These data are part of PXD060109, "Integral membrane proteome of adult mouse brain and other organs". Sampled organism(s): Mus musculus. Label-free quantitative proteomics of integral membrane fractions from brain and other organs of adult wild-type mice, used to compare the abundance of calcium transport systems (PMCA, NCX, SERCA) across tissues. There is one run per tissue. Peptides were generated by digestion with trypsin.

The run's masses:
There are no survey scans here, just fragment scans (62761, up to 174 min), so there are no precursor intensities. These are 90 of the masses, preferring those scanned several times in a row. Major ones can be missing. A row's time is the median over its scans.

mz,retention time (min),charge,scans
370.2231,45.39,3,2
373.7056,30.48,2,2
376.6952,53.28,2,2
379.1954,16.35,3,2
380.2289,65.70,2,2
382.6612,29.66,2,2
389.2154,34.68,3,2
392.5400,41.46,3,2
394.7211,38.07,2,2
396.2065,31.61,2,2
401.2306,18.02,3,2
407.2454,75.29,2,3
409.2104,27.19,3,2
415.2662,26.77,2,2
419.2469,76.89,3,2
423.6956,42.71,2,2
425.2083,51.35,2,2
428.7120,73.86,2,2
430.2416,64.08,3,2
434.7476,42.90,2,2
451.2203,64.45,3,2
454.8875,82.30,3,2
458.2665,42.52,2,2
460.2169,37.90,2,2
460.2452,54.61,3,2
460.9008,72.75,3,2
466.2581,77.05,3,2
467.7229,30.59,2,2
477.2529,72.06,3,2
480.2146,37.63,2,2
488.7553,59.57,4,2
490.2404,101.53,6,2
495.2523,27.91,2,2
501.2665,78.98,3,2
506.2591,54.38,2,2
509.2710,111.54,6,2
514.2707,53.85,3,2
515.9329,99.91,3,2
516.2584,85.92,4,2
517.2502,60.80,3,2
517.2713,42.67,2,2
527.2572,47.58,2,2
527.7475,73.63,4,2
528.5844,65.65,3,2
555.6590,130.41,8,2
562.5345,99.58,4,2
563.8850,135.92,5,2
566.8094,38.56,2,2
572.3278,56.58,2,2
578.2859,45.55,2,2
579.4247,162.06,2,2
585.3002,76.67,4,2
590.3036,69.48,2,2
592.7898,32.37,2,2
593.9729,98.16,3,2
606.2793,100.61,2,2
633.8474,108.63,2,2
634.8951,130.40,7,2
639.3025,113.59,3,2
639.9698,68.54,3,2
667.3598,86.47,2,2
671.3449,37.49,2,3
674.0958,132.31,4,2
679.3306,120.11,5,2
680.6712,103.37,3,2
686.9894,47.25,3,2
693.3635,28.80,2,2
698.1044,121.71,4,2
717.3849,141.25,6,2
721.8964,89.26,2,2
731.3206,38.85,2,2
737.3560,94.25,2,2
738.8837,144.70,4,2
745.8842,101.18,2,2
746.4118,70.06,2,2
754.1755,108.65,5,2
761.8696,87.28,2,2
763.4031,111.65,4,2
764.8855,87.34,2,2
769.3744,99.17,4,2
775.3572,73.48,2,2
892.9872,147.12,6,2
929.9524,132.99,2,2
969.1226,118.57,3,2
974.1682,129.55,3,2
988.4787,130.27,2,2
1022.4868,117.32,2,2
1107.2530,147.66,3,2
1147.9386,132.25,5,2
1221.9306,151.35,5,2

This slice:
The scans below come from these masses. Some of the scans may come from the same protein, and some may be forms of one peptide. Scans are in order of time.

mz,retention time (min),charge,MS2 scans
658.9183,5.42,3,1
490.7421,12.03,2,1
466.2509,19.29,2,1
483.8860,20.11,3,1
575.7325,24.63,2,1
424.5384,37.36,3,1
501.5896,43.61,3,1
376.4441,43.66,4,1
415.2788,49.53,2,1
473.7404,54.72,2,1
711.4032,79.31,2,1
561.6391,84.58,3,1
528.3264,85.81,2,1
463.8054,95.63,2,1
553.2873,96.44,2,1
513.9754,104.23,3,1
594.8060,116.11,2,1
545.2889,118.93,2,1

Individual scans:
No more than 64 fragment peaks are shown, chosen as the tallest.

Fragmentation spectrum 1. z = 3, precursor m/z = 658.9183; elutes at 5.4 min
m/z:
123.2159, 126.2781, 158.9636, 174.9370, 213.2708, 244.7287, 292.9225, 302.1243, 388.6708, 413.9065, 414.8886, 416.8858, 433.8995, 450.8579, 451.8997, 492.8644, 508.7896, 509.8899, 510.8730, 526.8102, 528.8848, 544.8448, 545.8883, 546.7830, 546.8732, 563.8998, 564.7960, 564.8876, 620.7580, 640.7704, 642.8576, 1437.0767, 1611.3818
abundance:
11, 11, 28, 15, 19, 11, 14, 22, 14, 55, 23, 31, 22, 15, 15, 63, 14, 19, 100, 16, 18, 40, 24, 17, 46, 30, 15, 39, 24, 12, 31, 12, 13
Match: none found

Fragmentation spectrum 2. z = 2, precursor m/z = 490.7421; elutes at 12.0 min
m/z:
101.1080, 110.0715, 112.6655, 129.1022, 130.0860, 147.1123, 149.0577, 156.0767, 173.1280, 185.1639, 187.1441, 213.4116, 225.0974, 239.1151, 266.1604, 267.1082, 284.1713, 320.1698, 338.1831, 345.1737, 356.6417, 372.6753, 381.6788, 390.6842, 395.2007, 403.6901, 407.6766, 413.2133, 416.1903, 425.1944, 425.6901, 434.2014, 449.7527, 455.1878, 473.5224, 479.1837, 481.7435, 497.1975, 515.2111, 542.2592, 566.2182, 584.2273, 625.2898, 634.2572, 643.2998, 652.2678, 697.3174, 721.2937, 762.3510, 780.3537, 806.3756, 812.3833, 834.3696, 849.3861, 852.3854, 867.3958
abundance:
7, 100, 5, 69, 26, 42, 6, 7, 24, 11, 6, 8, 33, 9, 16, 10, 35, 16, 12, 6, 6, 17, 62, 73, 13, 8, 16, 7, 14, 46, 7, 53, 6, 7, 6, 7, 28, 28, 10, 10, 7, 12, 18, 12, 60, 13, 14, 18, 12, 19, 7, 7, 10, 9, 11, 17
Match: LSHTEEHK (confidence 99%)
Assignments: {"y1": 147.11, "y2": 284.17, "y3": 413.21, "y4": 542.26, "y5": 643.30, "y6": 780.35, "y6^2": 390.68, "y7": 867.40, "y7^2": 434.20, "b3": 338.18, "b6": 697.32, "b7": 834.37, "y1-18": 129.10, "y1-17": 130.09, "y2-18": 266.16, "y3-18": 395.20, "y5-18": 625.29, "y6-18": 762.35, "y6-18^2": 381.68, "y7-18": 849.39, "y7-18^2": 425.19, "y7-17^2": 425.69, "b3-18": 320.17, "a2": 173.13, "a7": 806.38, "precursor-18^2": 481.74, "int(SH)": 225.10, "int(HT)": 239.12, "int(EH)": 267.11, "int(SHTE)": 455.19, "int(HTEE)": 497.20, "K immonium": 101.11, "H immonium": 110.07}

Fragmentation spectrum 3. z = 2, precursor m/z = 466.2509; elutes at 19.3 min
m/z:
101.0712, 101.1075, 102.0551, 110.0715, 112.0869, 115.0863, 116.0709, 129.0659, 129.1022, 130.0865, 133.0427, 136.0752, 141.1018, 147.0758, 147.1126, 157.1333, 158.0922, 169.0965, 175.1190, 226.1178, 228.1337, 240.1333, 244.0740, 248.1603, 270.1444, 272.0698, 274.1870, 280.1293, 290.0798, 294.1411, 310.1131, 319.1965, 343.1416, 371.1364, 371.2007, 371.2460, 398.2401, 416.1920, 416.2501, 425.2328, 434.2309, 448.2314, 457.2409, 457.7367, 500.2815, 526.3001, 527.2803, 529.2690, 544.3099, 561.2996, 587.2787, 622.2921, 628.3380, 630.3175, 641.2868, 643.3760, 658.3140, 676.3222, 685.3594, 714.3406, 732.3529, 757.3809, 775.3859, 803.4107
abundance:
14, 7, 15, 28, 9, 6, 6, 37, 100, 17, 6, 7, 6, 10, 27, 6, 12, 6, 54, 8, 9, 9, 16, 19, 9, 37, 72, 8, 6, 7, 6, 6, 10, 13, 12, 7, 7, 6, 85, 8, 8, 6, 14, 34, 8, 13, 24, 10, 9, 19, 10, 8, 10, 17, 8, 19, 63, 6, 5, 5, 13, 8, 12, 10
Match: RVDSAEVR (confidence 99%)
Assignments: {"y1": 175.12, "y2": 274.19, "y5": 561.30, "y6": 676.32, "y7": 775.39, "b3": 371.20, "b5": 529.27, "b6": 658.31, "b7": 757.38, "y1-17": 158.09, "b6-17": 641.29, "a6": 630.32, "precursor-18^2": 457.24, "precursor-17^2": 457.74, "E immonium": 102.06, "R-17 immonium": 112.09}

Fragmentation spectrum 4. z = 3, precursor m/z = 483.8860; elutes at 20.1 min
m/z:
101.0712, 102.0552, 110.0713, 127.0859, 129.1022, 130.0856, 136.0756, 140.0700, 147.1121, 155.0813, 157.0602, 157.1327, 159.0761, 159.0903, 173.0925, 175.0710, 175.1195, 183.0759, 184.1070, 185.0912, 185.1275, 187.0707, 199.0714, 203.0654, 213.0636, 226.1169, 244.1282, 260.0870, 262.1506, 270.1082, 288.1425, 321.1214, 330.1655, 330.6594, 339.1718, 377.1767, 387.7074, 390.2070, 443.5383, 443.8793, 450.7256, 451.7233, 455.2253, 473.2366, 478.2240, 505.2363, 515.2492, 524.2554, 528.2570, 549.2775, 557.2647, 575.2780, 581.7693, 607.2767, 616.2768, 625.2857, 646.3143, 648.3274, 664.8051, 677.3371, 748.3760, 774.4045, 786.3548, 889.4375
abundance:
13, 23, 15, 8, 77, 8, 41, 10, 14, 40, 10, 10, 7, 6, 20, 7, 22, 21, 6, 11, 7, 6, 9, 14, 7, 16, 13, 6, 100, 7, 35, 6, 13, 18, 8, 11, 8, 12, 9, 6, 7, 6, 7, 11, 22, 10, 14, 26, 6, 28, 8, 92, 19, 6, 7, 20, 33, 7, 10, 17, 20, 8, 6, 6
Match: EASDGTDKAPTDSR (confidence 99%)
Assignments: {"y1": 175.12, "y2": 262.15, "y3": 377.18, "y4": 478.22, "y5": 575.28, "y5^2": 288.14, "y6": 646.31, "y7": 774.40, "y7^2": 387.71, "y8": 889.44, "y10^2": 524.26, "y11^2": 581.77, "y12^2": 625.29, "y5-18": 557.26, "y10-18^2": 515.25, "y12-18^2": 616.28, "b2-18": 183.08, "b3-18": 270.11, "a1": 102.06, "a2": 173.09, "int(AS)": 159.08, "int(SD-28)": 175.07, "int(SD)": 203.07, "int(DK)": 244.13, "int(SDG)": 260.09}

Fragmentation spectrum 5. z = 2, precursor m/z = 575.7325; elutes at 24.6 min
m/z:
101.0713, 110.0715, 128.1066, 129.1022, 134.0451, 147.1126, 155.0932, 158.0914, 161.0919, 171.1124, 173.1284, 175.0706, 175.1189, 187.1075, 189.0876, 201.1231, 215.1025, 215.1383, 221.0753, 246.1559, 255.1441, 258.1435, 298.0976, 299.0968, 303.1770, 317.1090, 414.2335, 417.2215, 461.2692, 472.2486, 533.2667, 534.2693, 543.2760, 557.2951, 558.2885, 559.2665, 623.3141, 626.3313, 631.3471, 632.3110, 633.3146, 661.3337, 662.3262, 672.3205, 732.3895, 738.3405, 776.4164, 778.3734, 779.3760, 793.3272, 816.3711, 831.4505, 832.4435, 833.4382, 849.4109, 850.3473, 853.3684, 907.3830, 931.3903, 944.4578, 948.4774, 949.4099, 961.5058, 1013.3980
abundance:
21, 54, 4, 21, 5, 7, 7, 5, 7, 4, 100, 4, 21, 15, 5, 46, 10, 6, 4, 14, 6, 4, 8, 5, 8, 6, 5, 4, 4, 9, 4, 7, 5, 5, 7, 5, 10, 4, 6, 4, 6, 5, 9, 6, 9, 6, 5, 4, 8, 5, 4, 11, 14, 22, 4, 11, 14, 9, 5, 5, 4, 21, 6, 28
Match: HC[+57.0215]DDSYTPR (confidence 99%)
Assignments: {"y1": 175.12, "y5": 623.31, "y6": 738.34, "y7": 853.37, "y8": 1013.40, "b2": 298.10, "y1-17": 158.09, "y2-17": 255.14, "H immonium": 110.07}

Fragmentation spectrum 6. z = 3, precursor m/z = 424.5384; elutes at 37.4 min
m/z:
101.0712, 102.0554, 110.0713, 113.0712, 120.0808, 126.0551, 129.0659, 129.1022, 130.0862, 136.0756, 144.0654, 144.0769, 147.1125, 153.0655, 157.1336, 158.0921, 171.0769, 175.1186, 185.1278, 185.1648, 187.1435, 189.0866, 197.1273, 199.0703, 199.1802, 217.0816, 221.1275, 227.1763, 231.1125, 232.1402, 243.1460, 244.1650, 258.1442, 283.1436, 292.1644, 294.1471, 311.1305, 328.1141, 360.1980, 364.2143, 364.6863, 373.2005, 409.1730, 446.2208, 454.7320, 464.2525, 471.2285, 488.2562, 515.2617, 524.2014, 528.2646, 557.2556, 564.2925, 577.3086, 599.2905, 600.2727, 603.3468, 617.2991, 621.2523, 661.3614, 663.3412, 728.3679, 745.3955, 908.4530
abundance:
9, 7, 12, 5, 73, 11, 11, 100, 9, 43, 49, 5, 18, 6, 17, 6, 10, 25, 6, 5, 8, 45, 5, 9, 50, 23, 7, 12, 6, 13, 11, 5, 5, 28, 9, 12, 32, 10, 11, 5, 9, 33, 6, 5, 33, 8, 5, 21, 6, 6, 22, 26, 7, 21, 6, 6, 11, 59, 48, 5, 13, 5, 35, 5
Match: DTFYKEQQGR (confidence 99%)
Assignments: {"y1": 175.12, "y2": 232.14, "y3": 360.20, "y4": 488.26, "y5": 617.30, "y6": 745.40, "y6^2": 373.20, "y7": 908.45, "y7^2": 454.73, "y8^2": 528.26, "b2": 217.08, "y1-17": 158.09, "y4-17": 471.23, "y5-18": 599.29, "y5-17": 600.27, "y6-17": 728.37, "y6-17^2": 364.69, "y7-17^2": 446.22, "b2-18": 199.07, "a2": 189.09, "int(KE)": 258.14, "int(YK)": 292.16, "Q immonium": 101.07, "E immonium": 102.06, "F immonium": 120.08, "Y immonium": 136.08}

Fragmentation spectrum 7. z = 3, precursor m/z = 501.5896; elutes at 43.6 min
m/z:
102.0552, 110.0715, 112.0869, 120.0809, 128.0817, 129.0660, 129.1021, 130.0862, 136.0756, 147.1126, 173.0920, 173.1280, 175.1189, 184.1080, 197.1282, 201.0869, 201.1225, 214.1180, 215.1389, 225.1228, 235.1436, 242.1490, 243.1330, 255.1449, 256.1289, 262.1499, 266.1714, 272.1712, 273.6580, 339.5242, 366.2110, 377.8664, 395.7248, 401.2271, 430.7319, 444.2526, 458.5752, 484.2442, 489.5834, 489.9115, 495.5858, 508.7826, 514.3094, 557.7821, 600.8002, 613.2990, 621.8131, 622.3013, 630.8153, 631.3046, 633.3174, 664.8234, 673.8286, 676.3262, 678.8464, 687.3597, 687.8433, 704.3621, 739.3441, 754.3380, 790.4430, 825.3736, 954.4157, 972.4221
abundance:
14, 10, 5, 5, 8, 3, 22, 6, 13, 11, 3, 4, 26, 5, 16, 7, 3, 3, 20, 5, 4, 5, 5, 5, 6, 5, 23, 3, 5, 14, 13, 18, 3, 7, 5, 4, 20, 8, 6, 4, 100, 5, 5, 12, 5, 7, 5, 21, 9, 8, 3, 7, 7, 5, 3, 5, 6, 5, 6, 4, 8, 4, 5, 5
Match: ELEDREAELSRR (confidence 99%)
Assignments: {"y1": 175.12, "y4^2": 266.17, "y6^2": 366.21, "y7^2": 430.73, "y8^2": 508.78, "y9^3": 377.87, "y10^2": 630.82, "y11^2": 687.36, "y11^3": 458.58, "b2": 243.13, "b8": 972.42, "b11^2": 664.82, "y3-17": 401.23, "y4-17": 514.31, "y9-17^2": 557.78, "y10-18^2": 621.81, "y10-17^2": 622.30, "y11-17^2": 678.85, "b2-18": 225.12, "b6-18": 754.34, "b7-18": 825.37, "b8-18": 954.42, "a1": 102.06, "a2": 215.14, "precursor-18^3": 495.59, "int(EA-28)": 173.09, "int(LS-28)": 173.13, "int(EA)": 201.09, "int(LS)": 201.12, "R-17 immonium": 112.09}

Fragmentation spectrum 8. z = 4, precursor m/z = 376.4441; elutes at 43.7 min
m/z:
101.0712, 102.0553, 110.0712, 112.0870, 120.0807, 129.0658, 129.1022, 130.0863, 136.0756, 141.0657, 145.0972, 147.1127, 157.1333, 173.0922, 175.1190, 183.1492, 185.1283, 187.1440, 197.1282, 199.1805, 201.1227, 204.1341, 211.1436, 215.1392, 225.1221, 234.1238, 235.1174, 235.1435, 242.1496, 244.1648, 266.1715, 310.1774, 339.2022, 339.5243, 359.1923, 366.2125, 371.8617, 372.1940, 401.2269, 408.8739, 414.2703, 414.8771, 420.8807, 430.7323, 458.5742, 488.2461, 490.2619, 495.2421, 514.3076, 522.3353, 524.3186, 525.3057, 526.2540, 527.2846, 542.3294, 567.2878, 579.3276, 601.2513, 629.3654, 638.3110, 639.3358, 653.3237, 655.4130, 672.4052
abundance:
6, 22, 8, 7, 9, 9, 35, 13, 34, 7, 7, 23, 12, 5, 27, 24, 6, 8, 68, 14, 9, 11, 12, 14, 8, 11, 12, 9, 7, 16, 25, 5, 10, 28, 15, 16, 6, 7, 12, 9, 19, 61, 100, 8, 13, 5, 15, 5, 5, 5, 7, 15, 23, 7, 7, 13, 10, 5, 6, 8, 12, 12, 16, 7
Same neutral mass as scan 7, in a different charge state and at about the same time. The peaks in common include that scan's y1, y4^2, y6^2, y7^2 and y11^3.
Match: ELEDREAELSRR (confidence 99%)
Assignments: {"y1": 175.12, "y4^2": 266.17, "y6^2": 366.21, "y7^2": 430.73, "y8^3": 339.52, "y10^3": 420.88, "y11^3": 458.57, "y3-17": 401.23, "y4-17": 514.31, "b2-18": 225.12, "a1": 102.06, "a2": 215.14, "R-17 immonium": 112.09}

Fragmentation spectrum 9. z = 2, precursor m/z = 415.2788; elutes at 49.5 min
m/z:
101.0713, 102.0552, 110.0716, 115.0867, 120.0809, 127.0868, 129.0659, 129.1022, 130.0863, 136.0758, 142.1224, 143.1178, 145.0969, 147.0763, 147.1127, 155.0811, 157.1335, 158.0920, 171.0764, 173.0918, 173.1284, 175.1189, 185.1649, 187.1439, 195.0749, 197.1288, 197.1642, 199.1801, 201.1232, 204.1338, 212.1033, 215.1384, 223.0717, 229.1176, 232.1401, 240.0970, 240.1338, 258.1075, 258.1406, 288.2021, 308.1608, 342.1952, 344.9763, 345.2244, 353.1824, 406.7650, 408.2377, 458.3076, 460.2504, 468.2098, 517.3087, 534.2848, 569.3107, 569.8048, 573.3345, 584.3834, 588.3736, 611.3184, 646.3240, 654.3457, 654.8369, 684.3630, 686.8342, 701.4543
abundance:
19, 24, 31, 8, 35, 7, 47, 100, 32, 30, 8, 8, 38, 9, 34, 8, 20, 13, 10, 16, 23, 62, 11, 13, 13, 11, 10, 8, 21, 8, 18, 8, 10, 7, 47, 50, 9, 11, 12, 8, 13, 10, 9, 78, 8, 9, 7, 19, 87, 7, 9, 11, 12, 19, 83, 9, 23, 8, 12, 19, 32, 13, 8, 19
Match: KLSLLQK (confidence 90%)
Assignments: {"y1": 147.11, "y5": 588.37, "y6": 701.45, "y1-18": 129.10, "y1-17": 130.09, "y2-17": 258.14, "precursor-17^2": 406.77, "Q immonium": 101.07}

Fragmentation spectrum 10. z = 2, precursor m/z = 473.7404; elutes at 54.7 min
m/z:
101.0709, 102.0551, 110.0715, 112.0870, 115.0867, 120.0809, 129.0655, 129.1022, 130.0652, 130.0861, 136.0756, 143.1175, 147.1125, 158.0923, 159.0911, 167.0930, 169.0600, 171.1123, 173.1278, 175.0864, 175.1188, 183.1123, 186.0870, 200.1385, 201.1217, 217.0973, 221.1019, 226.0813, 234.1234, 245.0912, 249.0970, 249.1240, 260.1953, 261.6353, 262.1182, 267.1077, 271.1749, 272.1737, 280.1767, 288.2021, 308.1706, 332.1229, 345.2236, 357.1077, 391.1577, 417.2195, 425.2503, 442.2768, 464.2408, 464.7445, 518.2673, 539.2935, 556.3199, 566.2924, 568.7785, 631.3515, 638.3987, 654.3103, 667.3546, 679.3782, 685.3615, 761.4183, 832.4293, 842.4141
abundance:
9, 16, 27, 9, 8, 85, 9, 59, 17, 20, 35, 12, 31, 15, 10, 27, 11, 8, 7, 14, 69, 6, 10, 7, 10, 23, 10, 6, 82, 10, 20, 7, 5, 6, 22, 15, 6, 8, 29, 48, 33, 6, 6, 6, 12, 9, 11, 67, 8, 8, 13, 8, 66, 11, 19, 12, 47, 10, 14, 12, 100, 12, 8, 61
Match: NFENPGLR (confidence 99%)
Assignments: {"y1": 175.12, "y2": 288.20, "y3": 345.22, "y4": 442.28, "y5": 556.32, "y6": 685.36, "y7": 832.43, "b2": 262.12, "b3": 391.16, "y1-17": 158.09, "y2-17": 271.17, "y4-17": 425.25, "y5-17": 539.29, "y6-18": 667.35, "b2-17": 245.09, "a2": 234.12, "int(GL-28)": 143.12, "int(GL)": 171.11, "E immonium": 102.06, "R-17 immonium": 112.09, "F immonium": 120.08}

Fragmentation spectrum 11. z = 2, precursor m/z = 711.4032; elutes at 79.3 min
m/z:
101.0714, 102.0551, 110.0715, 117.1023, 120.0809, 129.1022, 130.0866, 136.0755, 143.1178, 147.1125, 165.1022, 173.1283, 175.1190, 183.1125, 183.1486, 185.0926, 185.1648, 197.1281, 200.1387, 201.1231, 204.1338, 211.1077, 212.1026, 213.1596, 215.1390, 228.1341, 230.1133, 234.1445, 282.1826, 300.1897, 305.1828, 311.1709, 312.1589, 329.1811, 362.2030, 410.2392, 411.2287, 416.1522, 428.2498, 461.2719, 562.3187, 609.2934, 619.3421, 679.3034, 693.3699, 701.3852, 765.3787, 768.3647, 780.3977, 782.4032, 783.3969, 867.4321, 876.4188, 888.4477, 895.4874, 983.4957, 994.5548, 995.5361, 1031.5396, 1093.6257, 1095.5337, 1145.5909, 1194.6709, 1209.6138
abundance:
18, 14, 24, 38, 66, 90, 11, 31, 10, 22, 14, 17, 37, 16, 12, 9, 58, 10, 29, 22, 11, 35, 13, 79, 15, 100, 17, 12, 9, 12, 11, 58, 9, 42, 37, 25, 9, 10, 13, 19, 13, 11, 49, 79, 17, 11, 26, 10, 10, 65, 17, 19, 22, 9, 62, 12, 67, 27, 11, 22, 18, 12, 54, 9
Match: VQTVVLYGTVGTGK (confidence 99%)
Assignments: {"y1": 147.11, "y2": 204.13, "y3": 305.18, "y4": 362.20, "y5": 461.27, "y6": 562.32, "y7": 619.34, "y8": 782.40, "y9": 895.49, "y10": 994.55, "y11": 1093.63, "y12": 1194.67, "b2": 228.13, "b3": 329.18, "b4": 428.25, "y1-18": 129.10, "y1-17": 130.09, "y8-17": 765.38, "b2-17": 211.11, "b3-18": 311.17, "b3-17": 312.16, "b4-18": 410.24, "a2": 200.14, "int(TV-28)": 173.13, "int(TV-18)": 183.11, "int(VL-28)": 185.16, "int(TV)": 201.12, "int(QT-18)": 212.10, "int(VL)": 213.16, "int(QT)": 230.11, "int(TVV-18)": 282.18, "int(TVV)": 300.19, "Q immonium": 101.07, "Y immonium": 136.08}

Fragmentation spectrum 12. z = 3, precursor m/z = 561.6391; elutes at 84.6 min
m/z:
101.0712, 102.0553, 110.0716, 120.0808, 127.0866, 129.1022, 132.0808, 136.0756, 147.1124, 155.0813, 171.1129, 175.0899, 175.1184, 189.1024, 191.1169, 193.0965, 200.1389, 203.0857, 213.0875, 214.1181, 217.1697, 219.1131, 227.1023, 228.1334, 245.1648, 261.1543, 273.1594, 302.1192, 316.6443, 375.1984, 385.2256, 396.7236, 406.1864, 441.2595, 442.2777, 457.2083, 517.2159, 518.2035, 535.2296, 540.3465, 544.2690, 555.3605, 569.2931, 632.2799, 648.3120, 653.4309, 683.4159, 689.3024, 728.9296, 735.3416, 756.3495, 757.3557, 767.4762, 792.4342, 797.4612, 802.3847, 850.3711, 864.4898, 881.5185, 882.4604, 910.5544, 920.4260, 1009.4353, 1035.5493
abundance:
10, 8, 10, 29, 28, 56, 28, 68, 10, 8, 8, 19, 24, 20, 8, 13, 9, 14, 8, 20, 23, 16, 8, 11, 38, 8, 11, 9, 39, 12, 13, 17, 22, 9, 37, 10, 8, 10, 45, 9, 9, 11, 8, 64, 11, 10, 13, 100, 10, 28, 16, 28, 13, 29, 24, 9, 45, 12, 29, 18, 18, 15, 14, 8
Match: KLGLQLNNLGPEAC[+57.0215]R (confidence 99%)
Assignments: {"y1": 175.12, "y3": 406.19, "y4": 535.23, "y5": 632.28, "y5^2": 316.64, "y6": 689.30, "y7": 802.38, "b5": 540.35, "b6": 653.43, "b7": 767.48, "b8": 881.52, "b8^2": 441.26, "y4-18": 517.22, "y4-17": 518.20, "b8-17": 864.49, "Q immonium": 101.07, "E immonium": 102.06}
Likely co-fragmented peptide: VNLNQIPLGR/2 at m/z 562.33, with b2 214.12, y4 442.28, y5 555.36, y6 683.42, y7 797.46

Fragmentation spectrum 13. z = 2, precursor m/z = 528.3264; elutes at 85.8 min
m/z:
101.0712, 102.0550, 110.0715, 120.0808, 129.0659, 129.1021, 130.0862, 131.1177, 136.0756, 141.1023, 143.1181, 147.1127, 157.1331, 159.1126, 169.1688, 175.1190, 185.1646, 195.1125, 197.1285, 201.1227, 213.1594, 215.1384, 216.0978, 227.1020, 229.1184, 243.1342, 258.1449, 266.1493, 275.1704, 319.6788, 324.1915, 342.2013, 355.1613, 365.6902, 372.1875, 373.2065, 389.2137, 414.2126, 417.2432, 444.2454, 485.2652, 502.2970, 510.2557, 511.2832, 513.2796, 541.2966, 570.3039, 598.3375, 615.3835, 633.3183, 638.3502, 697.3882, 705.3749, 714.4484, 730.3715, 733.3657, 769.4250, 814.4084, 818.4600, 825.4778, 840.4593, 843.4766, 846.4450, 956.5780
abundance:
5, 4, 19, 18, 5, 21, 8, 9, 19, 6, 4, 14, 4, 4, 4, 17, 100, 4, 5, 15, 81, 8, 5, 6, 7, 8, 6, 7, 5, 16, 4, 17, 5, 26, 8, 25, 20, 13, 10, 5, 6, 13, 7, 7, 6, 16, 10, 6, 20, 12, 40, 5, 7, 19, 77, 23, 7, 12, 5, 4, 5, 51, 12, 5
Match: VLEVLLNQK (confidence 99%)
Assignments: {"y1": 147.11, "y2": 275.17, "y3": 389.21, "y4": 502.30, "y5": 615.38, "y6": 714.45, "y8": 956.58, "b2": 213.16, "b3": 342.20, "y1-18": 129.10, "y1-17": 130.09, "y2-17": 258.14, "y3-17": 372.19, "y7-18": 825.48, "b3-18": 324.19, "a2": 185.16, "int(EV-28)": 201.12, "int(LE-28)": 215.14, "int(EV)": 229.12, "int(LE)": 243.13, "Q immonium": 101.07, "E immonium": 102.06}
Likely co-fragmented peptide: YLHVGYIVPPAPEK/3 at m/z 528.29, with y3 373.21, b3 414.21, y4 444.25, b4 513.28, y5 541.30, b5 570.30, y6 638.35, b6 733.37, b7 846.45

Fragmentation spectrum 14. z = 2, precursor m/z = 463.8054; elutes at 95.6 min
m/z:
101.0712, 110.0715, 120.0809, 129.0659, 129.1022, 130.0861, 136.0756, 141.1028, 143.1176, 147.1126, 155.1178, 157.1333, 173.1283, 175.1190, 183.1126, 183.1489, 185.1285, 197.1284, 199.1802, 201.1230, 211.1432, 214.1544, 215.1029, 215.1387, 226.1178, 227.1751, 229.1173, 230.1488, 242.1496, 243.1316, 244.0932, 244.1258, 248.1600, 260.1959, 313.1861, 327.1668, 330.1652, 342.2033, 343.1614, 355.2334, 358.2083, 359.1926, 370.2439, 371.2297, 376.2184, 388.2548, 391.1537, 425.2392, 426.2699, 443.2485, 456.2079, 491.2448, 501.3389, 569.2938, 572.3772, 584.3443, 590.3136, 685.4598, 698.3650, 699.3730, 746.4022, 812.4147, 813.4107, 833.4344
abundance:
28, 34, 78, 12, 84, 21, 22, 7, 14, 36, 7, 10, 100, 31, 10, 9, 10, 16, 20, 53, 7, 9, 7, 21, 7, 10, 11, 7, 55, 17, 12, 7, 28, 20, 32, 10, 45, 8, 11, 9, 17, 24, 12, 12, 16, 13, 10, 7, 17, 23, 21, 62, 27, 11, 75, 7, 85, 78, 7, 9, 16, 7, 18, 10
Match: AGILAIQLK (confidence 99%)
Assignments: {"y1": 147.11, "y2": 260.20, "y3": 388.25, "y4": 501.34, "y5": 572.38, "y6": 685.46, "b2": 129.07, "b3": 242.15, "b4": 355.23, "b5": 426.27, "y1-18": 129.10, "y1-17": 130.09, "y3-18": 370.24, "y3-17": 371.23, "a2": 101.07, "a3": 214.15, "int(AIQ)": 313.19}
Likely co-fragmented peptide: TVELLSGVVDQTK/3 at m/z 463.59, with b2 201.12, y2 248.16, b3 330.17, y3 376.22, b4 443.25, y4 491.24, y5 590.31, y7 746.40, y8 833.43

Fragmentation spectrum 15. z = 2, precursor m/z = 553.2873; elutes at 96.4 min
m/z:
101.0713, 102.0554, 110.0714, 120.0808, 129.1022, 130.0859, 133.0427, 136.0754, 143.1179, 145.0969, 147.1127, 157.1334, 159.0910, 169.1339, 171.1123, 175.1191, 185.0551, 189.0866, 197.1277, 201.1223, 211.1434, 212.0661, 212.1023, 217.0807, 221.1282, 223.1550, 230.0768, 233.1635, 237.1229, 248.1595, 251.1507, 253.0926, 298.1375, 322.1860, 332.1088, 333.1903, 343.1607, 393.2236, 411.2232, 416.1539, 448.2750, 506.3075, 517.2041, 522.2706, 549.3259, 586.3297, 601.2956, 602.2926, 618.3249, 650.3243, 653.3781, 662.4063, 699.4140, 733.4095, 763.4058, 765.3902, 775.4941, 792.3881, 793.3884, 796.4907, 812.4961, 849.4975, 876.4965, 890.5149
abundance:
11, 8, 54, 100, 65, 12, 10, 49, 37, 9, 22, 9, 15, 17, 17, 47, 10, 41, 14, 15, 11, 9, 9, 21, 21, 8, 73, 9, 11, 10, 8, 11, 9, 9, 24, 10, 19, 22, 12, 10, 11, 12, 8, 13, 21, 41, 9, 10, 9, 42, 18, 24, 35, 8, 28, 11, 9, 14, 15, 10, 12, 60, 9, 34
Match: DNLIQM[+15.9949]LSR (confidence 99%)
Assignments: {"y1": 175.12, "y4": 522.27, "y5": 650.32, "y6": 763.41, "y7": 876.50, "b2": 230.08, "b3": 343.16, "y5-64": 586.33, "y6-64": 699.41, "y7-64": 812.50, "b2-18": 212.07, "Q immonium": 101.07}
Likely co-fragmented peptide: VATYDHIGPNVC[+57.0215]M[+15.9949]GDHKPVFLAFR/5 at m/z 552.87, with b2 171.11, y2 322.19, y3 393.22, y4 506.31, y5 653.38, y7 849.50

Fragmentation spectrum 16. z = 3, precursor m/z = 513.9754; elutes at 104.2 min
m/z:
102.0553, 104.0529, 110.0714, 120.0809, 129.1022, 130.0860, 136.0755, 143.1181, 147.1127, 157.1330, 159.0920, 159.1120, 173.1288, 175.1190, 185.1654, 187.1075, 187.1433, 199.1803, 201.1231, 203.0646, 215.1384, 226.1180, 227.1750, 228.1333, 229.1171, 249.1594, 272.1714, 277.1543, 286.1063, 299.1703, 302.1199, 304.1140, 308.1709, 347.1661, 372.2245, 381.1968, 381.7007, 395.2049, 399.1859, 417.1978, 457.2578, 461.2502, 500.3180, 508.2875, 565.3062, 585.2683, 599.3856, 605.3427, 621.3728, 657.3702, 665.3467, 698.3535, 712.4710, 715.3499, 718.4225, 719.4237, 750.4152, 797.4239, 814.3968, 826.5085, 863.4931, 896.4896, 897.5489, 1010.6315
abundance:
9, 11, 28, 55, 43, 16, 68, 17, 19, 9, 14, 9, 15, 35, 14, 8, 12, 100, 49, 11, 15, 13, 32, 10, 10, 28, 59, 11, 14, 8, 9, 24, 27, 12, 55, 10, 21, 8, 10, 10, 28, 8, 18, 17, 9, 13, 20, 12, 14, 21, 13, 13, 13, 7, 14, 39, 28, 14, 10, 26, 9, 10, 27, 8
Match: LLSDTLANIVKPQK (confidence 99%)
Assignments: {"y1": 147.11, "y3": 372.22, "y4": 500.32, "y5": 599.39, "y6": 712.47, "y7": 826.51, "y8": 897.55, "y9": 1010.63, "y12^2": 657.37, "b2": 227.18, "y1-18": 129.10, "y1-17": 130.09, "y11-17^2": 605.34, "a2": 199.18, "int(LAN)": 299.17, "int(SDT)": 304.11, "int(LSDT)": 417.20}

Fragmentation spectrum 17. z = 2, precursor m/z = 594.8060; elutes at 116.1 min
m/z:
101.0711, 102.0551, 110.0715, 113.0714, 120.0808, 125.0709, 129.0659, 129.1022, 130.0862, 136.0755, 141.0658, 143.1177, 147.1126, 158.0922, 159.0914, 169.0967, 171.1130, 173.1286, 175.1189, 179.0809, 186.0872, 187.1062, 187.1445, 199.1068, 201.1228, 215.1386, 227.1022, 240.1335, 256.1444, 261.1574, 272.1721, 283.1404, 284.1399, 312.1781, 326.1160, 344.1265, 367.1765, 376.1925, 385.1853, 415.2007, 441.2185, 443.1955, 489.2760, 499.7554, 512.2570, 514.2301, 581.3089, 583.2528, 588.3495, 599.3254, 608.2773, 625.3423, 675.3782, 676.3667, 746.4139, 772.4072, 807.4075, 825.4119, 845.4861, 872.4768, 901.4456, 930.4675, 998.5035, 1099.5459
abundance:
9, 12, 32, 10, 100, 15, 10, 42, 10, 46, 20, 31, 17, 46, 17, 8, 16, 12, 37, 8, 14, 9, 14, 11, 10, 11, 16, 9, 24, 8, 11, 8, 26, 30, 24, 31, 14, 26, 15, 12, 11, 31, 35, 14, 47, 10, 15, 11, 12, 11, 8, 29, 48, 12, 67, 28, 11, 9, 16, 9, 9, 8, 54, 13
Match: C[+39.9949]TVVASVLGSGR (confidence 70%) or something unlisted (confidence 30%)
Assignments: {"y1": 175.12, "y4": 376.19, "y5": 489.28, "y6": 588.35, "y7": 675.38, "y8": 746.41, "y9": 845.49, "b3": 344.13, "b4": 443.20, "b5": 514.23, "y1-17": 158.09, "b3-18": 326.12, "b6-18": 583.25, "a4": 415.20}

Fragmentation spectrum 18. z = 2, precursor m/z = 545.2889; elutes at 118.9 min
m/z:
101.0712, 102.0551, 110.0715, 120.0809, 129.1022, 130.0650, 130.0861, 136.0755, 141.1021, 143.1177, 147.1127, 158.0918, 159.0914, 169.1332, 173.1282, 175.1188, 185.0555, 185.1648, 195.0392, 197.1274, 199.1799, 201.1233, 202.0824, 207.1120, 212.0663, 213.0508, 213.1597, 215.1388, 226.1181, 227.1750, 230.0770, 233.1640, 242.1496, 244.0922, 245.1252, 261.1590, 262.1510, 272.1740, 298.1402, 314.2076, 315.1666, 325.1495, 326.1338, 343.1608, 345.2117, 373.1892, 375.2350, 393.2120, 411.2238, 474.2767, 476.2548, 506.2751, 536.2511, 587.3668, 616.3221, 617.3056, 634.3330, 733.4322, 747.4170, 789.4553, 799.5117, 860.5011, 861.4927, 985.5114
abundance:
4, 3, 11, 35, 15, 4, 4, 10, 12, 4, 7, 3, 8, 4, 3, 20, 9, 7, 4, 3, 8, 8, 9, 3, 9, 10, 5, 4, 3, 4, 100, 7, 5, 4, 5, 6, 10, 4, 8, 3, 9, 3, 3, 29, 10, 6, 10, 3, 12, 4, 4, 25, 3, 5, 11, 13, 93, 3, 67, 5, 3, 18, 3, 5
Relative to scan 15, the neutral mass is about 16.00 Da lighter. Shared peaks include scan 15's b2, b3 and y1. Shifted by that mass: that scan's y4 to 506.28, y5 to 634.33, y6 to 747.42, y7 to 860.50.
Match: DNLIQMLSR (confidence 99%)
Assignments: {"y1": 175.12, "y2": 262.15, "y3": 375.24, "y4": 506.28, "y5": 634.33, "y6": 747.42, "y7": 860.50, "b2": 230.08, "b3": 343.16, "y1-17": 158.09, "y2-17": 245.13, "y5-18": 616.32, "y5-17": 617.31, "b2-18": 212.07, "b2-17": 213.05, "b3-18": 325.15, "b3-17": 326.13, "a2": 202.08, "a3": 315.17, "int(LS-28)": 173.13, "int(LI-28)": 199.18, "int(LS)": 201.12, "int(LI)": 227.18, "int(IQ)": 242.15, "int(IQM)": 373.19, "Q immonium": 101.07}

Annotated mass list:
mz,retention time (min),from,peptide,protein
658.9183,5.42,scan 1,no label,-
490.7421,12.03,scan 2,LSHTEEHK,Hacd2
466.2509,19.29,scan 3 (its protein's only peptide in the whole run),RVDSAEVR,Ube3b (rests on one peptide)
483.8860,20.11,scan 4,EASDGTDKAPTDSR,Ppfibp1
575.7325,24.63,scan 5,HC[+57.0215]DDSYTPR,Cpox
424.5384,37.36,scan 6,DTFYKEQQGR,Chchd6
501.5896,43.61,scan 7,ELEDREAELSRR,Chchd6
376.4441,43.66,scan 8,ELEDREAELSRR,Chchd6
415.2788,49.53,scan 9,KLSLLQK,Mmrn1 (or a close relative)
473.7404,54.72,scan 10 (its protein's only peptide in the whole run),NFENPGLR,Smim8 (rests on one peptide)
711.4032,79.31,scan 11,VQTVVLYGTVGTGK,Nlrx1
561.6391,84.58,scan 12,KLGLQLNNLGPEAC[+57.0215]R,Nlrx1
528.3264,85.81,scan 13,VLEVLLNQK,Susd2
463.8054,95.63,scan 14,AGILAIQLK,Trappc11
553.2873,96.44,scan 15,DNLIQM[+15.9949]LSR,Nlrx1
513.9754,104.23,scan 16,LLSDTLANIVKPQK,Mmrn1
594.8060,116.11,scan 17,C[+39.9949]TVVASVLGSGR (uncertain),"Nlrx1, if the peptide is right"
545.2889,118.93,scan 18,DNLIQMLSR,Nlrx1

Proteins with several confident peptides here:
- Scans 6, 7 and 8: 2 peptides of MICOS complex subunit Mic25 (Chchd6, Q91VN4). These scans cover residues 178-199 of its 273 residues.
- Scans 9 and 16: 2 peptides of Multimerin-1 (Mmrn1, B2RPV6). These scans cover residues 318-324 and 971-984 of its 1210 residues. 1 of the peptides could also come from a close relative.
- Scans 11, 12, 15 and 18: 3 peptides of NLR family member X1 (Nlrx1, Q3TL44). These scans cover residues 159-172, 348-356 and 754-768 of its 975 residues. Scan 17 may belong here too.